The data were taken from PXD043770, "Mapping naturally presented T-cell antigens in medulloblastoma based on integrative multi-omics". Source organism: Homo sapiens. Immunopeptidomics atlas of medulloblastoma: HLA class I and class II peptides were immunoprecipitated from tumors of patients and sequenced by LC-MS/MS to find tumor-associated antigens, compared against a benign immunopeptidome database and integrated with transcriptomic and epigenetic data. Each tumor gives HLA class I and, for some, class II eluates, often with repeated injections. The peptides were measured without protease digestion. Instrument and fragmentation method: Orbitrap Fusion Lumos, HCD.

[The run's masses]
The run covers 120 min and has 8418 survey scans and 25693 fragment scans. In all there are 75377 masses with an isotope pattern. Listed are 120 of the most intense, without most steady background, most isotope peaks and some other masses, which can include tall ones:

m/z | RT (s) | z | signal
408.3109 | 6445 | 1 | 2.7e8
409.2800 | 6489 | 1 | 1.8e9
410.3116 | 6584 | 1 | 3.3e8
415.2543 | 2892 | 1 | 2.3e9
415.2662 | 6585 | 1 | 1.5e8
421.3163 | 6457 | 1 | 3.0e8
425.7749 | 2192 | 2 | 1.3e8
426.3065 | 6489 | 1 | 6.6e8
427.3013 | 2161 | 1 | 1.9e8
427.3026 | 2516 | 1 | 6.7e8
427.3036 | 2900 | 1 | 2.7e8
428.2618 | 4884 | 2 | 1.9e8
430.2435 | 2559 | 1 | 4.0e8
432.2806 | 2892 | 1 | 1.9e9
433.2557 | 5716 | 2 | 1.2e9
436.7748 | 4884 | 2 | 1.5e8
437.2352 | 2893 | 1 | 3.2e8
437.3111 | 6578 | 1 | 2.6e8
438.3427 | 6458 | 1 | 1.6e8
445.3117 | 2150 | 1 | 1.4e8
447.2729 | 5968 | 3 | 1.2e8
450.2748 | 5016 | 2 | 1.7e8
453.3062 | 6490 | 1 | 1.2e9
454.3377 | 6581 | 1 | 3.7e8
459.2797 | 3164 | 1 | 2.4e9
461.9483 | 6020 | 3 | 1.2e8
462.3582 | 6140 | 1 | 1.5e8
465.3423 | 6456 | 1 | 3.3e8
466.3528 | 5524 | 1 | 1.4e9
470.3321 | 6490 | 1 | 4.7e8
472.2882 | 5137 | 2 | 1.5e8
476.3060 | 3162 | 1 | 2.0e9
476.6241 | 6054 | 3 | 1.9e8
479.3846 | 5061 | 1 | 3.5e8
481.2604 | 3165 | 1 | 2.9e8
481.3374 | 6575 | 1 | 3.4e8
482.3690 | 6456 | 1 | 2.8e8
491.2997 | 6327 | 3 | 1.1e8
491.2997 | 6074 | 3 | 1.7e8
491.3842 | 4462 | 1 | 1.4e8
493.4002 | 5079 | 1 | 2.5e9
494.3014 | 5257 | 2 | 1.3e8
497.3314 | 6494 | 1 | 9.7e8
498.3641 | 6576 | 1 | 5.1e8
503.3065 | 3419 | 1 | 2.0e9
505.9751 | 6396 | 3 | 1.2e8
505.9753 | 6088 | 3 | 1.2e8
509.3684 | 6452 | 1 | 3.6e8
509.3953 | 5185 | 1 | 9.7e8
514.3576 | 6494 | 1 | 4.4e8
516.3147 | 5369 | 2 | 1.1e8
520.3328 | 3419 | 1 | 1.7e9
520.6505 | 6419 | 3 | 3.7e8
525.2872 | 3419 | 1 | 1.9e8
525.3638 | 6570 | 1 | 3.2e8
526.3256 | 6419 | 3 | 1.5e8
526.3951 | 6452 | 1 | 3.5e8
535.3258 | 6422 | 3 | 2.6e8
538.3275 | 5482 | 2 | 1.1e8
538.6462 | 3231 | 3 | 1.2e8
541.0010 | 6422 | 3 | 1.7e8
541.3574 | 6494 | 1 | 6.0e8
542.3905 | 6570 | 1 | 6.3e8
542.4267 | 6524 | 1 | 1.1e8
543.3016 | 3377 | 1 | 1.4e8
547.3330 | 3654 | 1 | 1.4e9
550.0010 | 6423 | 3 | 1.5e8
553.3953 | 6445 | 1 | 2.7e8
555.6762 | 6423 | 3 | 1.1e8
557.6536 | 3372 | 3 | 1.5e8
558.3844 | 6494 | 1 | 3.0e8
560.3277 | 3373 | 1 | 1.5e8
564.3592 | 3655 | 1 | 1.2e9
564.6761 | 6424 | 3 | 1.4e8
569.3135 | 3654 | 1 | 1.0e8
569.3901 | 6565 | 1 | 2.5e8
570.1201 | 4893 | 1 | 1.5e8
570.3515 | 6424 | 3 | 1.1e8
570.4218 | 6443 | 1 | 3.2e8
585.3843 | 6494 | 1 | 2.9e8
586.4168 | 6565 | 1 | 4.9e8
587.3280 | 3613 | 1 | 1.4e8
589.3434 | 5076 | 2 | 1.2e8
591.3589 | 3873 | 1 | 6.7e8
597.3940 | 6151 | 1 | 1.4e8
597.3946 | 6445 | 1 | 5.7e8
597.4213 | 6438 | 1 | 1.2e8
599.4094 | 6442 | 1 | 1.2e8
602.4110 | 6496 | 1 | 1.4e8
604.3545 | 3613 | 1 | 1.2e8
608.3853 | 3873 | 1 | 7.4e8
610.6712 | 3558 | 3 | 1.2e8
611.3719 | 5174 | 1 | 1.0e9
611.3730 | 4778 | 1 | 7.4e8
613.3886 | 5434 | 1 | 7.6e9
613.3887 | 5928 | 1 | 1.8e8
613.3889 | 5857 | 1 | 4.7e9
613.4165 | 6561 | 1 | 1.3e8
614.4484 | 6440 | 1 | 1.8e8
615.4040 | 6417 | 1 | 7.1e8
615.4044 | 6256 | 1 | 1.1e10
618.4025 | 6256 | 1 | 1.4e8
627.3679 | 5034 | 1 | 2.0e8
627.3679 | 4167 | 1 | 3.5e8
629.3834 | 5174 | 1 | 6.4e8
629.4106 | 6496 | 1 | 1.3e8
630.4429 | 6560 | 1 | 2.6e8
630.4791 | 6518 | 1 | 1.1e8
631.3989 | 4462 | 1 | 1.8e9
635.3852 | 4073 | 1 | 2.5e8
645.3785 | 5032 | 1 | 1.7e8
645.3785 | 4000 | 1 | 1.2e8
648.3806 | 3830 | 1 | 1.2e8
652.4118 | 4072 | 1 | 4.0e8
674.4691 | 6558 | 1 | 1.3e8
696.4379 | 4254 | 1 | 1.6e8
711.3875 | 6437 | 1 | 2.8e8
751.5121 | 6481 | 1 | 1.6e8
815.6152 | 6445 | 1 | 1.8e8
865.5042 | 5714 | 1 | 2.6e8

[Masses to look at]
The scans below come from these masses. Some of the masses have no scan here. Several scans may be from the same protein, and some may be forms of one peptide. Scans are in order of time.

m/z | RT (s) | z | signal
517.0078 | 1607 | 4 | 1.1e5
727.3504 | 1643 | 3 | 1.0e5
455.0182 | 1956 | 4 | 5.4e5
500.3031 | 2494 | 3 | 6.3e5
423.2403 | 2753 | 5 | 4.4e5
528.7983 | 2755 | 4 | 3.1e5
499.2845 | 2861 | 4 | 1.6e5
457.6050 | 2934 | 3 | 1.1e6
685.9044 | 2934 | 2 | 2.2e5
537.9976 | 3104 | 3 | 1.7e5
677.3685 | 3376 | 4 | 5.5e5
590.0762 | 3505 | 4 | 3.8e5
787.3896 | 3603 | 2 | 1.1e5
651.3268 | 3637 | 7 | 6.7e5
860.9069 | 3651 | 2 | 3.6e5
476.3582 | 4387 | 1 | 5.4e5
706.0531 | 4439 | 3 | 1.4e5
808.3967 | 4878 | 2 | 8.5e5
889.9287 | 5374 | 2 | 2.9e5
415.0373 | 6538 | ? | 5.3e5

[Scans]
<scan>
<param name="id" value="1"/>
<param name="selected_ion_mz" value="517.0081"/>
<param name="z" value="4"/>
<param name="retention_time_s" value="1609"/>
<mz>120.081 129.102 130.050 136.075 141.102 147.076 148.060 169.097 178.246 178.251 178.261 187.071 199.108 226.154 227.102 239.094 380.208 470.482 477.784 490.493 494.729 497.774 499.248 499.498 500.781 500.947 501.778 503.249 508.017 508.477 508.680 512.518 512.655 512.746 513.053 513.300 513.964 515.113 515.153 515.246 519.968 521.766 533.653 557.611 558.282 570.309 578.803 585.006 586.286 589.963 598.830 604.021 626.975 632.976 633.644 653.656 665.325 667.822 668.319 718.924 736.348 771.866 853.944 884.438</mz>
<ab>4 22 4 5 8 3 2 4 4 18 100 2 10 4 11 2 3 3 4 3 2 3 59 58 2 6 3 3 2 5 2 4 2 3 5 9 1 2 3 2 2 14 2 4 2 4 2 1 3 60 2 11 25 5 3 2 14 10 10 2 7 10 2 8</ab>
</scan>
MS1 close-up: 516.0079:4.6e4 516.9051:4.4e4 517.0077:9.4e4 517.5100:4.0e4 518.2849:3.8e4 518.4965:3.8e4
Assigned peaks:
148.060  y1
380.208  y6++
521.766  y9++
586.286  y10++
667.822  y11++
736.348  y12++
771.866  y13++
557.611  y14+++
884.438  y15++
589.963  y15+++
632.976  y16+++
665.325  y17+++
499.248  y17++++
169.097  b2
130.050  y1-H2O
515.246  y4-NH3
141.102  a2
512.746  precursor-NH3++++
136.075  Imm-Y
499.498  y17++++ 13C
668.319  y11++ 13C
Shortlist:
1) APEPKAHYEPADRAREVE (0.99)
Source protein: Mitogen-activated protein kinase kinase kinase kinase 4 (MAP4K4, O95819)

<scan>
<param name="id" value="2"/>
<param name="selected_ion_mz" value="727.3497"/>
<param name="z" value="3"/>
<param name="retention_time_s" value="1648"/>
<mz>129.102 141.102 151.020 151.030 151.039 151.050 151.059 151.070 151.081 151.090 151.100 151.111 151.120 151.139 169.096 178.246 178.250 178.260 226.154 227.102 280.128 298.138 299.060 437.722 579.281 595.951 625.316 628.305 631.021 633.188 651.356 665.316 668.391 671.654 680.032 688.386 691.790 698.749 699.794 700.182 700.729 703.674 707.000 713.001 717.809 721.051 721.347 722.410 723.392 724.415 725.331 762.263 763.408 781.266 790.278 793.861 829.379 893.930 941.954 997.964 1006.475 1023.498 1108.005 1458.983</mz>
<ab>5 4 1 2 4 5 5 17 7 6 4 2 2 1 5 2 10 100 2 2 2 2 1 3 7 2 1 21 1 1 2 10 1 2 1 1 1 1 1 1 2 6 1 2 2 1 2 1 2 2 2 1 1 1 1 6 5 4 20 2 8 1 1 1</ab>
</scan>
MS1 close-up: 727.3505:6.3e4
Compared with scan 1, the neutral mass is about 115.02 Da heavier. The peaks in common include scan 1's b2. Moved by the same mass, divided by the ion's charge: scan 1's y6++ to 437.722 (y7++ here), y9++ to 579.281 (y10++ here), y11++ to 725.331 (y12++ here), y12++ to 793.861 (y13++ here), y13++ to 829.379 (y14++ here).
Assigned peaks:
437.722  y7++
579.281  y10++
725.331  y12++
793.861  y13++
829.379  y14++
941.954  y16++
628.305  y16+++
1006.475  y17++
703.674  y18+++
169.096  b2
298.138  b3
1023.498  b9
997.964  y17-NH3++
280.128  b3-H2O
141.102  a2
721.347  precursor-H2O+++
Shortlist:
1) APEPKAHYEPADRAREVED (0.90)
Source protein: Mitogen-activated protein kinase kinase kinase kinase 4 (MAP4K4, O95819)

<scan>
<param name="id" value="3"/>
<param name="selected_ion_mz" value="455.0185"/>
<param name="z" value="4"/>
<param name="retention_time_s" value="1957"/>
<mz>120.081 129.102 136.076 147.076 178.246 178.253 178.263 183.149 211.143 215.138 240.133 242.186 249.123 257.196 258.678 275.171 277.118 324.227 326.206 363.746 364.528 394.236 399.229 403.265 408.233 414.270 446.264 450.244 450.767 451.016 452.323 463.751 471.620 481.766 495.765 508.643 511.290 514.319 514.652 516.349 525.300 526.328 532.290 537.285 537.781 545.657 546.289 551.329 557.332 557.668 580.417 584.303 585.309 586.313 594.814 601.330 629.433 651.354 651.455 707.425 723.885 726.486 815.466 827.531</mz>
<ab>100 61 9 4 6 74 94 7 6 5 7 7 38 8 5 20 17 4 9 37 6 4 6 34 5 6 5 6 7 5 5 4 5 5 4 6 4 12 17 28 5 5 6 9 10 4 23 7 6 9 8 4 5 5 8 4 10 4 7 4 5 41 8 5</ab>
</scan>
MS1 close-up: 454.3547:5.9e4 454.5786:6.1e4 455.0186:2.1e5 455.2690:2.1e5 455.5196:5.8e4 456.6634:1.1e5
Assigned peaks:
147.076  y2
275.171  y3
403.265  y4
516.349  y5
258.678  y5++
629.433  y6
726.486  y7
363.746  y7++
827.531  y8
414.270  y8++
471.620  y13+++
514.319  y14+++
557.332  y15+++
277.118  b2
495.765  b8++
546.289  b9++
364.528  b9+++
594.814  b10++
651.354  b11++
557.668  b14+++
526.328  y10-NH3++
537.285  b9-H2O++
537.781  b9-NH3++
249.123  a2
183.149  int. PL-CO
211.143  int. PL
215.138  int. LT
242.186  int. IK
257.196  int. KK
324.227  int. PLI
452.323  int. PLIK
580.417  int. PLIKK
651.455  int. PLIKKA
120.081  Imm-F
514.652  y14+++ 13C
Shortlist:
1) FEKSKEQLTPLIKKAG (0.99)
Source protein: Apolipoprotein A-II (APOA2, P02652)

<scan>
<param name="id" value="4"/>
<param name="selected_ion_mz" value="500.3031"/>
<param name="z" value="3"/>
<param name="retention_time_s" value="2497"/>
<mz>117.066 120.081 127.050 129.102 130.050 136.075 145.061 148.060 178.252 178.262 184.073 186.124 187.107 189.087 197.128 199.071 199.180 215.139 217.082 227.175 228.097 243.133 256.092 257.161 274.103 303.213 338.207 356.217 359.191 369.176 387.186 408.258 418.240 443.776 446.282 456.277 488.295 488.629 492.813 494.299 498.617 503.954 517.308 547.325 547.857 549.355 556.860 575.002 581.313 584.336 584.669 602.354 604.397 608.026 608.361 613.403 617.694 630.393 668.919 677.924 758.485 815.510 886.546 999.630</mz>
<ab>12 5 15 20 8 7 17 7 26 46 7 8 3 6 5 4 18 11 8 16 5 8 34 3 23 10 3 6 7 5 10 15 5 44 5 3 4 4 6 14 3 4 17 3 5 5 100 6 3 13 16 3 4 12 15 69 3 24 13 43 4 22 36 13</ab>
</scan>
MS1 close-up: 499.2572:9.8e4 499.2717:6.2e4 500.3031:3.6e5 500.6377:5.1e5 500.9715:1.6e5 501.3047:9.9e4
Assigned peaks:
303.213  y2
418.240  y3
517.308  y4
630.393  y5
758.485  y6
815.510  y7
408.258  y7++
886.546  y8
443.776  y8++
999.630  y9
556.860  y10++
613.403  y11++
677.924  y12++
145.061  b2
274.103  b3
387.186  b4
129.102  y1-H2O
547.857  y10-H2O++
604.397  y11-H2O++
668.919  y12-H2O++
127.050  b2-H2O
256.092  b3-H2O
369.176  b4-H2O
117.066  a2
359.191  a4
494.299  precursor-H2O+++
186.124  int. GK
189.087  int. SE-CO
199.071  int. SE-H2O
199.180  int. II-CO
215.139  int. EI-CO
217.082  int. SE
227.175  int. II
243.133  int. EI
257.161  int. AGK
338.207  int. EII-H2O
356.217  int. EII
Shortlist:
1) GSEIIIAGKLVDRK (0.99)
Source protein: Inter-alpha-trypsin inhibitor heavy chain H5 (ITIH5, Q86UX2)

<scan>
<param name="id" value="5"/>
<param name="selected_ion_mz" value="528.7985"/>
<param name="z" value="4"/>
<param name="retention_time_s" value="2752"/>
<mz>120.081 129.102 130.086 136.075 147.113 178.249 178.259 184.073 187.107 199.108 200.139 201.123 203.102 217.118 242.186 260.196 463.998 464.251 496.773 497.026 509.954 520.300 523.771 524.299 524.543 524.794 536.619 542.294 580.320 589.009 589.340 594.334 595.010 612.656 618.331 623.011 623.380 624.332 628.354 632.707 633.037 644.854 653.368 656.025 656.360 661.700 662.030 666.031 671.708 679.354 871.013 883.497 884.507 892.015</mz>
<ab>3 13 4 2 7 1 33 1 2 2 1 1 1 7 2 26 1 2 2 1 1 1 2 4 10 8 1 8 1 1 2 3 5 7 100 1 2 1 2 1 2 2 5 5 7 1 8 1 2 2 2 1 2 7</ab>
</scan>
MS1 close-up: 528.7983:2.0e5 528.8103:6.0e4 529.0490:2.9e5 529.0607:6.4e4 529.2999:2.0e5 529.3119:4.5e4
Assigned peaks:
147.113  y1
260.196  y2
653.368  y11++
671.708  y16+++
679.354  b5
542.294  b13+++
618.331  b15+++
656.025  b16+++
129.102  y1-H2O
130.086  y1-NH3
242.186  y2-H2O
644.854  y11-NH3++
201.123  a2
524.299  precursor-H2O++++
524.543  precursor-NH3++++
120.081  Imm-F
136.075  Imm-Y
524.794  precursor-NH3++++ 13C
656.360  b16+++ 13C
Shortlist:
1) VERFFKGYGRIRDIDLK (0.90)
Source protein: Serine/arginine-rich splicing factor 5 (SRSF5, Q13243)

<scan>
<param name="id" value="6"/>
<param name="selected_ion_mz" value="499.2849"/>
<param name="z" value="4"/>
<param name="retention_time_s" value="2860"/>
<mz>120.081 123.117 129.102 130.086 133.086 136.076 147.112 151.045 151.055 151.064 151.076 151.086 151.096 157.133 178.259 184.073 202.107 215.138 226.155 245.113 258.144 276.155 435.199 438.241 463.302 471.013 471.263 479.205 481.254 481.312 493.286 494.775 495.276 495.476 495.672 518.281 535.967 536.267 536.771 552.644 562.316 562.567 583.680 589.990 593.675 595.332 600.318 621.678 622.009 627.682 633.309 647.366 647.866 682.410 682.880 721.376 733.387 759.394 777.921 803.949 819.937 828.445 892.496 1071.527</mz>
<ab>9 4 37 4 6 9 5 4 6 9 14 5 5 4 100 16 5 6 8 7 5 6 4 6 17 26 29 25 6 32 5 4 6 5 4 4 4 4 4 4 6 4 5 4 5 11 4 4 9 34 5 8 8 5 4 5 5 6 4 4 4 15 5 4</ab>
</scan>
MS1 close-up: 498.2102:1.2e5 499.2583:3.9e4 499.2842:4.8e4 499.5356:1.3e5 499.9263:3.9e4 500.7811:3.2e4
Assigned peaks:
147.112  y1
276.155  y2
518.281  y4
633.309  y5
1071.527  y9
536.267  y9++
600.318  y10++
438.241  y11+++
721.376  y12++
481.254  y12+++
777.921  y13++
828.445  y14++
892.496  y15++
595.332  y15+++
627.682  y16+++
471.013  y16++++
682.410  b6
129.102  y1-H2O
130.086  y1-NH3
258.144  y2-H2O
819.937  y14-NH3++
494.775  precursor-H2O++++
471.263  y16++++ 13C
536.771  y9++ 13C
Shortlist:
1) IPKTIEIKSITHDIEEK (0.99)
Source protein: Septin-9 (SEPTIN9, Q9UHD8)

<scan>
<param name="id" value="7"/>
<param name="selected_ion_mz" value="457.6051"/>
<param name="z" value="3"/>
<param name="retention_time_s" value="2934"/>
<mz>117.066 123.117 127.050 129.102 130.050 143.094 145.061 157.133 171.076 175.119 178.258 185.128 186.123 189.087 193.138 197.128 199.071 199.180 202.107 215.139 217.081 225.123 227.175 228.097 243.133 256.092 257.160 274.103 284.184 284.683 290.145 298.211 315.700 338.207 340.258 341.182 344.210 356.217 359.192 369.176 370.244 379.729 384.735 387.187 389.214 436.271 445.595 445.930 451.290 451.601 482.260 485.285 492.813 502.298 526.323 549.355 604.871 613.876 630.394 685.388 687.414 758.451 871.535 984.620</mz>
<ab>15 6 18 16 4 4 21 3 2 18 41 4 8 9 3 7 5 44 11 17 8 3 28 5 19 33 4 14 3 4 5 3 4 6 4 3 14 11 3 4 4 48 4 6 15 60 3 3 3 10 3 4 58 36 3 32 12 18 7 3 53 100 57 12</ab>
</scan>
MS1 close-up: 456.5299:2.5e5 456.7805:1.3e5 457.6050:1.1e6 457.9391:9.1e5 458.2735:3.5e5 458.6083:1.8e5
Relative to scan 4, this peptide measures about 128.09 Da lighter. Shared peaks include that scan's b2, b3 and b4. Moved by the same mass: scan 4's y2 to 175.119 (y1 here), y3 to 290.145 (y2 here), y4 to 389.214 (y3 here), y5 to 502.298 (y4 here), y6 to 630.394 (y5 here).
Assigned peaks:
175.119  y1
290.145  y2
389.214  y3
502.298  y4
630.394  y5
315.700  y5++
687.414  y6
344.210  y6++
758.451  y7
379.729  y7++
871.535  y8
436.271  y8++
984.620  y9
492.813  y9++
549.355  y10++
613.876  y11++
145.061  b2
274.103  b3
387.187  b4
604.871  y11-H2O++
127.050  b2-H2O
256.092  b3-H2O
369.176  b4-H2O
482.260  b5-H2O
117.066  a2
359.192  a4
451.601  precursor-H2O+++
157.133  int. IA-CO
185.128  int. IA
186.123  int. GK
189.087  int. SE-CO
199.071  int. SE-H2O
199.180  int. II-CO
215.139  int. EI-CO
217.081  int. SE
225.123  int. EI-H2O
227.175  int. II
243.133  int. EI
257.160  int. AGK
298.211  int. IIA
338.207  int. EII-H2O
340.258  int. III
356.217  int. EII
370.244  int. IAGK
Shortlist:
1) GSEIIIAGKLVDR (0.99)
Source protein: Inter-alpha-trypsin inhibitor heavy chain H5 (ITIH5, Q86UX2)

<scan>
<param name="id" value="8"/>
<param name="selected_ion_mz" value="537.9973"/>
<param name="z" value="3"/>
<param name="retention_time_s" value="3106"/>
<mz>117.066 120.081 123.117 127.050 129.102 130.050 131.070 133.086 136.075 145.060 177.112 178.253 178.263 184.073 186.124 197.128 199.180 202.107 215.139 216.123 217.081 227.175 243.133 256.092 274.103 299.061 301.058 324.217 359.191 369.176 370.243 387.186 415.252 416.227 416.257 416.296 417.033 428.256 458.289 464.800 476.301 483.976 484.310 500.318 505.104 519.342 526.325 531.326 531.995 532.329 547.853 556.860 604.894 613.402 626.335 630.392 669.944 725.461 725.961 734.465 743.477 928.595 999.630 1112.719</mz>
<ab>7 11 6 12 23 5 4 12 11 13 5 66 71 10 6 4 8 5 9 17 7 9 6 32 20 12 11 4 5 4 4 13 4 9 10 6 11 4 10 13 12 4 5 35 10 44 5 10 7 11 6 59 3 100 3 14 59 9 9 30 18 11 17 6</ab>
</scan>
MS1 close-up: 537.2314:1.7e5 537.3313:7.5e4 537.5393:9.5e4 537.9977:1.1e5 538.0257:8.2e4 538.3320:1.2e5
Against scan 4, this peptide measures about 113.08 Da heavier. The peaks in common include that scan's b2, b3 and b4. Moved by the same mass: that scan's y2 to 416.296 (y3 here), y3 to 531.326 (y4 here), y4 to 630.392 (y5 here), y5 to 743.477 (y6 here), y7 to 928.595 (y8 here).
Assigned peaks:
416.296  y3
531.326  y4
630.392  y5
743.477  y6
928.595  y8
464.800  y8++
999.630  y9
500.318  y9++
1112.719  y10
556.860  y10++
613.402  y11++
669.944  y12++
734.465  y13++
145.060  b2
274.103  b3
387.186  b4
725.461  y6-H2O
547.853  y10-H2O++
604.894  y11-NH3++
127.050  b2-H2O
256.092  b3-H2O
369.176  b4-H2O
117.066  a2
359.191  a4
531.995  precursor-H2O+++
186.124  int. GK
199.180  int. II-CO
215.139  int. EI-CO
217.081  int. SE
227.175  int. II
243.133  int. EI
370.243  int. IAGK
532.329  precursor-H2O+++ 13C
Shortlist:
1) GSEIIIAGKLVDRKL (0.99)
Source protein: Inter-alpha-trypsin inhibitor heavy chain H5 (ITIH5, Q86UX2)

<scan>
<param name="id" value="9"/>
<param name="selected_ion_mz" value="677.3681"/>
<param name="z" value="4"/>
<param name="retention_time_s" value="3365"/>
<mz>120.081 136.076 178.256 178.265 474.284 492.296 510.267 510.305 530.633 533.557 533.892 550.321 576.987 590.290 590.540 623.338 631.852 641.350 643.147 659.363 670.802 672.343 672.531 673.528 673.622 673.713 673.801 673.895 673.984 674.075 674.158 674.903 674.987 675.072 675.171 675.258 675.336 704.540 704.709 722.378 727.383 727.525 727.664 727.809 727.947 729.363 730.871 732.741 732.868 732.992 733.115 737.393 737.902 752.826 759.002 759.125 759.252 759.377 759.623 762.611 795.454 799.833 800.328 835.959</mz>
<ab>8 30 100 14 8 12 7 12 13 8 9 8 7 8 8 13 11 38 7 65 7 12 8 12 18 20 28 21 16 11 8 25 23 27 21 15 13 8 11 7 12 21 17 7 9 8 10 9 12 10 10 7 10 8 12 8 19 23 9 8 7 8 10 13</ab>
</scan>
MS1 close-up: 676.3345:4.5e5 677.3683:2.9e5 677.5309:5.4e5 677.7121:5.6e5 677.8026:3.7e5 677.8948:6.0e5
Assigned peaks: nothing assigned
Shortlist: no confident match

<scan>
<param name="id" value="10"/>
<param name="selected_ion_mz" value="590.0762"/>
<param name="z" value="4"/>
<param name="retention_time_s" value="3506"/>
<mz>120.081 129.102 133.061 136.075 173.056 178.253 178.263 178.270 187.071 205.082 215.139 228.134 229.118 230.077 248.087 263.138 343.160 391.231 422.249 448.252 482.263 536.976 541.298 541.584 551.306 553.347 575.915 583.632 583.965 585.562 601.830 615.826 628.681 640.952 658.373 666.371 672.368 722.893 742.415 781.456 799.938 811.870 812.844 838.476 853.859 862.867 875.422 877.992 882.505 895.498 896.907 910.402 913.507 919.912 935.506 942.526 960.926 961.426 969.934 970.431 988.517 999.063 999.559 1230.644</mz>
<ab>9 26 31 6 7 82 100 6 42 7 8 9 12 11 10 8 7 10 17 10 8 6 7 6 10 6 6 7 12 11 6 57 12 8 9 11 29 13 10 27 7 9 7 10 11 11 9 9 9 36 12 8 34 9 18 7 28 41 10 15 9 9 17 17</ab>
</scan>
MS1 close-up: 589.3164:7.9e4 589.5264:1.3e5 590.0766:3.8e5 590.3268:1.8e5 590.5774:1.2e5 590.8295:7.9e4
Assigned peaks:
133.061  y2
248.087  y3
913.507  y9
228.134  b2
988.517  b8
551.306  b9++
1230.644  b10
615.826  b10++
672.368  b11++
722.893  b12++
482.263  b12+++
942.526  b16++
628.681  b16+++
999.063  b17++
666.371  b17+++
742.415  b19+++
230.077  y3-H2O
343.160  y4-H2O
895.498  y9-H2O
448.252  y9-H2O++
553.347  int. PSRVI
136.075  Imm-Y
999.559  b17++ 13C
Shortlist:
1) INKPERSYLEITPSRVILDGG (0.99)
Source protein: Inter-alpha-trypsin inhibitor heavy chain H5 (ITIH5, Q86UX2)

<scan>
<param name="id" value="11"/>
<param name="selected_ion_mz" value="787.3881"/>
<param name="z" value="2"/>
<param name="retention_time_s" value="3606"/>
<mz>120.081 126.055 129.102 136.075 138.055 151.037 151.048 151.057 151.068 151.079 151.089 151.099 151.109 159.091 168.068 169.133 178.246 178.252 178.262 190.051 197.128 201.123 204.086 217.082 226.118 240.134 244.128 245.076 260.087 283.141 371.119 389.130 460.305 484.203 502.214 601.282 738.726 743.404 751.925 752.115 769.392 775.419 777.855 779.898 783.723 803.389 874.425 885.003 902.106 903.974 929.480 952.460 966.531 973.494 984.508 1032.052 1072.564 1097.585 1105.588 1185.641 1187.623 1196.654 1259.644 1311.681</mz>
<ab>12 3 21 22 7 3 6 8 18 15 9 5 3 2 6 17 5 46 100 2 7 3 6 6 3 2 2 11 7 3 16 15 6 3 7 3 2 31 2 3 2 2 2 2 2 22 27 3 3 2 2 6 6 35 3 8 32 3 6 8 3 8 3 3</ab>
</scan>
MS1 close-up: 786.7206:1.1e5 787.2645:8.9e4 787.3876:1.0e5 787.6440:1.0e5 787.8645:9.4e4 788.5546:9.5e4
Assigned peaks:
803.389  y7
874.425  y8
973.494  y9
1072.564  y10
1185.641  y11
260.087  b3
389.130  b4
502.214  b5
601.282  b6
984.508  b10
1097.585  b11
1196.654  b12
1311.681  b13
245.076  y2-H2O
371.119  b4-H2O
484.203  b5-H2O
Shortlist:
1) DGSEIVVAGRLVDED (0.99)
Source protein: Inter-alpha-trypsin inhibitor heavy chain H3 (ITIH3, Q06033)

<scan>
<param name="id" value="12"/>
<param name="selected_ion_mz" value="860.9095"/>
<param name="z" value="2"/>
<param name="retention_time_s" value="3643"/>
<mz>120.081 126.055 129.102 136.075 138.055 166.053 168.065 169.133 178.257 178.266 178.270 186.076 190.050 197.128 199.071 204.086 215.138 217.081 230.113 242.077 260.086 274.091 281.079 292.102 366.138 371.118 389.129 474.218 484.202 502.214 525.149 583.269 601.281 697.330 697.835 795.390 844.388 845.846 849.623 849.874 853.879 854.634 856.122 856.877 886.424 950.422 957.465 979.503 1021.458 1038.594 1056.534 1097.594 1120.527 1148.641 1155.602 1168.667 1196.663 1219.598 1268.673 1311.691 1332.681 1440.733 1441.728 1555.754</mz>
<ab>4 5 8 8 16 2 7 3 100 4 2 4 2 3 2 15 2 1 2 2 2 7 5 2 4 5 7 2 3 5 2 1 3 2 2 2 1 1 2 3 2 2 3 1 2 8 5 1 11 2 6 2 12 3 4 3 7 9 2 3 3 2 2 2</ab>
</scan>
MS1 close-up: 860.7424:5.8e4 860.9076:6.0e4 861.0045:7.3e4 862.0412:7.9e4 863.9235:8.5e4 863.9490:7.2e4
Relative to scan 11, this peptide measures about 147.04 Da heavier. The peaks in common include that scan's b3, b4, b5, b6, b11, b12 and b13. Shifted by that mass: scan 11's y7 to 950.422 (y8 here), y8 to 1021.458 (y9 here), y9 to 1120.527 (y10 here), y10 to 1219.598 (y11 here), y11 to 1332.681 (y12 here).
Assigned peaks:
166.053  y1
281.079  y2
525.149  y4
950.422  y8
1021.458  y9
1120.527  y10
1219.598  y11
1332.681  y12
260.086  b3
389.129  b4
502.214  b5
601.281  b6
1097.594  b11
1196.663  b12
1311.691  b13
1440.733  b14
1555.754  b15
217.081  y2-CH4SO
886.424  y8-CH4SO
957.465  y9-CH4SO
1056.534  y10-CH4SO
1155.602  y11-CH4SO
1268.673  y12-CH4SO
242.077  b3-H2O
371.118  b4-H2O
484.202  b5-H2O
583.269  b6-H2O
474.218  a5
1168.667  a12
1441.728  b14 13C
Shortlist:
1) DGSEIVVAGRLVDEDM(ox) (0.99)
Source protein: Inter-alpha-trypsin inhibitor heavy chain H3 (ITIH3, Q06033)

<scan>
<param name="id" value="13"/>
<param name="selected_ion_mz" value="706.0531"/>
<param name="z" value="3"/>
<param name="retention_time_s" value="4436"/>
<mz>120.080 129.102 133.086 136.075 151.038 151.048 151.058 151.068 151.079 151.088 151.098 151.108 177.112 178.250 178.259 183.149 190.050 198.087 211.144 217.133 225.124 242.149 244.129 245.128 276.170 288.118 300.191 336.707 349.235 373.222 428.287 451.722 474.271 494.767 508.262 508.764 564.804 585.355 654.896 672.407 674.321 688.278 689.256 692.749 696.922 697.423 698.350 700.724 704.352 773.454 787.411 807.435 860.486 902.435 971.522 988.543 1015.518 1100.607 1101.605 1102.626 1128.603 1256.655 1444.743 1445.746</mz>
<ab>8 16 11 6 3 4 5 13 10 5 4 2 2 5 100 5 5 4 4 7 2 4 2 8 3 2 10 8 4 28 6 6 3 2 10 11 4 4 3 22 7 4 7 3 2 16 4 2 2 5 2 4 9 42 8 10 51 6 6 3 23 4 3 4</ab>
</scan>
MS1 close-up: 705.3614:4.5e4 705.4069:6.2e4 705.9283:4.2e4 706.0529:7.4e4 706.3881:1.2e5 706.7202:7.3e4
Assigned peaks:
300.191  y3
428.287  y4
672.407  y6
336.707  y6++
773.454  y7
860.486  y8
988.543  y9
674.321  b6
787.411  b7
902.435  b8
451.722  b8++
1015.518  b9
508.262  b9++
1128.603  b10
564.804  b10++
1256.655  b11
1444.743  b13
971.522  y9-NH3
1100.607  a10
183.149  int. PL-CO
211.144  int. PL
217.133  int. PF-CO
242.149  int. IQ
245.128  int. PF
276.170  int. FK
373.222  int. PFK
474.271  int. TPFK
120.080  Imm-F
508.764  b9++ 13C
1101.605  a10 13C
1445.746  b13 13C
Shortlist:
1) FSRPADLDLIQSTPFKPLA (0.99)
Source protein: Mitochondrial fission factor (MFF, Q9GZY8)

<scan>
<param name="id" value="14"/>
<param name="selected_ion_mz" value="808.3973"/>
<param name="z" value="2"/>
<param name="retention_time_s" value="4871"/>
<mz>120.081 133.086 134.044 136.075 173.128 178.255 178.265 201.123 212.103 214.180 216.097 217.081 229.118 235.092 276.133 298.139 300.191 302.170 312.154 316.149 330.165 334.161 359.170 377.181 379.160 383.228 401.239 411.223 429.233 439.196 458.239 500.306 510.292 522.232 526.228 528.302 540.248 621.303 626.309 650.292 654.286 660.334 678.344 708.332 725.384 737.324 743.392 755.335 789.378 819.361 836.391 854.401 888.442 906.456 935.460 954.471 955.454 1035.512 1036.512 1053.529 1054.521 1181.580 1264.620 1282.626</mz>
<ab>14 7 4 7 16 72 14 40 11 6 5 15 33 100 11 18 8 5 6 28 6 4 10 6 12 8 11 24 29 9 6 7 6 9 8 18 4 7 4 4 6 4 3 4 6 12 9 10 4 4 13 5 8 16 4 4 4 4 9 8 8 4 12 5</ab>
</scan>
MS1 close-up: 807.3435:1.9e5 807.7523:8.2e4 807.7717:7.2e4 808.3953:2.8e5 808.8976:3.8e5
Assigned peaks:
134.044  y1
235.092  y2
334.161  y3
229.118  b2
316.149  b3
429.233  b4
528.302  b5
743.392  b7
906.456  b8
1053.529  b9
1181.580  b10
1282.626  b11
217.081  y2-H2O
298.139  b3-H2O
411.223  b4-H2O
510.292  b5-H2O
725.384  b7-H2O
888.442  b8-H2O
1035.512  b9-H2O
1264.620  b11-H2O
201.123  a2
401.239  a4
500.306  a5
216.097  int. SQ
276.133  int. FQ
300.191  int. SLV
302.170  int. TVT
312.154  int. ESL-H2O
330.165  int. ESL
359.170  int. FQT-H2O
377.181  int. FQT
379.160  int. SQY
439.196  int. QYF
526.228  int. SQYF
540.248  int. YFQT
120.081  Imm-F
136.075  Imm-Y
Shortlist:
1) VESLVSQYFQTVTD (0.99)
Source protein: Apolipoprotein A-II (APOA2, P02652)

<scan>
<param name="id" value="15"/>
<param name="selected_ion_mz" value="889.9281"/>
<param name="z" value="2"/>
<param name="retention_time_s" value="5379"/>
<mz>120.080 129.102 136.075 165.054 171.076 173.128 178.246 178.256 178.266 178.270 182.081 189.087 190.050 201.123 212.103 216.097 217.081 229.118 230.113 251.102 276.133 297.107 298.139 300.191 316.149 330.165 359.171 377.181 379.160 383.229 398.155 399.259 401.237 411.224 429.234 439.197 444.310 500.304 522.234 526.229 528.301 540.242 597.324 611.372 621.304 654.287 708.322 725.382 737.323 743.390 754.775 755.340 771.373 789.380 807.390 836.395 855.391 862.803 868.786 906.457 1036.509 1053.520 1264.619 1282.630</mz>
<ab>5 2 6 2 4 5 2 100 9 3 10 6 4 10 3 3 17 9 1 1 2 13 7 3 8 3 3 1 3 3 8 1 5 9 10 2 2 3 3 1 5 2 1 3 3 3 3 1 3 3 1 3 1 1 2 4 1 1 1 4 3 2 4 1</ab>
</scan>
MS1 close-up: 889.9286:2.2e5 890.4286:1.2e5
Relative to scan 14, this peptide measures about 163.06 Da heavier. The peaks in common include that scan's b2, b3, b4, b5, b7, b8, b9 and b11. Moved by the same mass: scan 14's y1 to 297.107 (y2 here), y2 to 398.155 (y3 here).
Assigned peaks:
182.081  y1
297.107  y2
398.155  y3
229.118  b2
316.149  b3
429.234  b4
528.301  b5
743.390  b7
906.457  b8
1053.520  b9
1282.630  b11
708.322  y6-H2O
855.391  y7-H2O
298.139  b3-H2O
411.224  b4-H2O
597.324  b6-H2O
725.382  b7-H2O
1264.619  b11-H2O
201.123  a2
401.237  a4
500.304  a5
300.191  int. SLV
330.165  int. ESL
359.171  int. FQT-H2O
377.181  int. FQT
379.160  int. SQY
439.197  int. QYF
526.229  int. SQYF
540.242  int. YFQT
120.080  Imm-F
136.075  Imm-Y
Shortlist:
1) VESLVSQYFQTVTDY (0.99)
Source protein: Apolipoprotein A-II (APOA2, P02652)

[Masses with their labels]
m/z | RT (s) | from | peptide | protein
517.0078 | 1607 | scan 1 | APEPKAHYEPADRAREVE | MAP4K4
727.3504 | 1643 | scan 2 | APEPKAHYEPADRAREVED | MAP4K4
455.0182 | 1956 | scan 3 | FEKSKEQLTPLIKKAG | APOA2
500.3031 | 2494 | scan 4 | GSEIIIAGKLVDRK | ITIH5
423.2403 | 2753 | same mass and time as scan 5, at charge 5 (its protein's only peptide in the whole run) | VERFFKGYGRIRDIDLK | SRSF5 (rests on one peptide)
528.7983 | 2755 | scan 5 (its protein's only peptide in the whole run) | VERFFKGYGRIRDIDLK | SRSF5 (rests on one peptide)
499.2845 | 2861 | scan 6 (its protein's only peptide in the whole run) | IPKTIEIKSITHDIEEK | SEPTIN9 (rests on one peptide)
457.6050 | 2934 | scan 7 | GSEIIIAGKLVDR | ITIH5
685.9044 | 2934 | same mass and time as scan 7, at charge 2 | GSEIIIAGKLVDR | ITIH5
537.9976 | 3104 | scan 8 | GSEIIIAGKLVDRKL | ITIH5
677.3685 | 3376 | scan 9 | no label | -
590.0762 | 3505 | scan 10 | INKPERSYLEITPSRVILDGG | ITIH5
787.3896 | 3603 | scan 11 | DGSEIVVAGRLVDED | ITIH3
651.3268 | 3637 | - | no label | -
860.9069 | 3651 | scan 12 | DGSEIVVAGRLVDEDM(ox) | ITIH3
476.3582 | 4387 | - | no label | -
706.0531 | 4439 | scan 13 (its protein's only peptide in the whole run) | FSRPADLDLIQSTPFKPLA | MFF (rests on one peptide)
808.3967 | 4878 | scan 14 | VESLVSQYFQTVTD | APOA2
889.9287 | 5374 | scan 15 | VESLVSQYFQTVTDY | APOA2
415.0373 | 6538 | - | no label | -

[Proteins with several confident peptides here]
- Scans 1 and 2: 2 peptides of Mitogen-activated protein kinase kinase kinase kinase 4 (MAP4K4, O95819). These scans cover residues 553-571 of its 1239 residues.
- Scans 3, 14 and 15: 3 peptides of Apolipoprotein A-II (APOA2, P02652). These scans cover residues 30-44 and 65-80 of its 100 residues.
- Scans 4, 7, 8 and 10: 4 peptides of Inter-alpha-trypsin inhibitor heavy chain H5 (ITIH5, Q86UX2). These scans cover residues 509-523 and 748-768 of its 942 residues.
- Scans 11 and 12: 2 peptides of Inter-alpha-trypsin inhibitor heavy chain H3 (ITIH3, Q06033). These scans cover residues 497-512 of its 890 residues.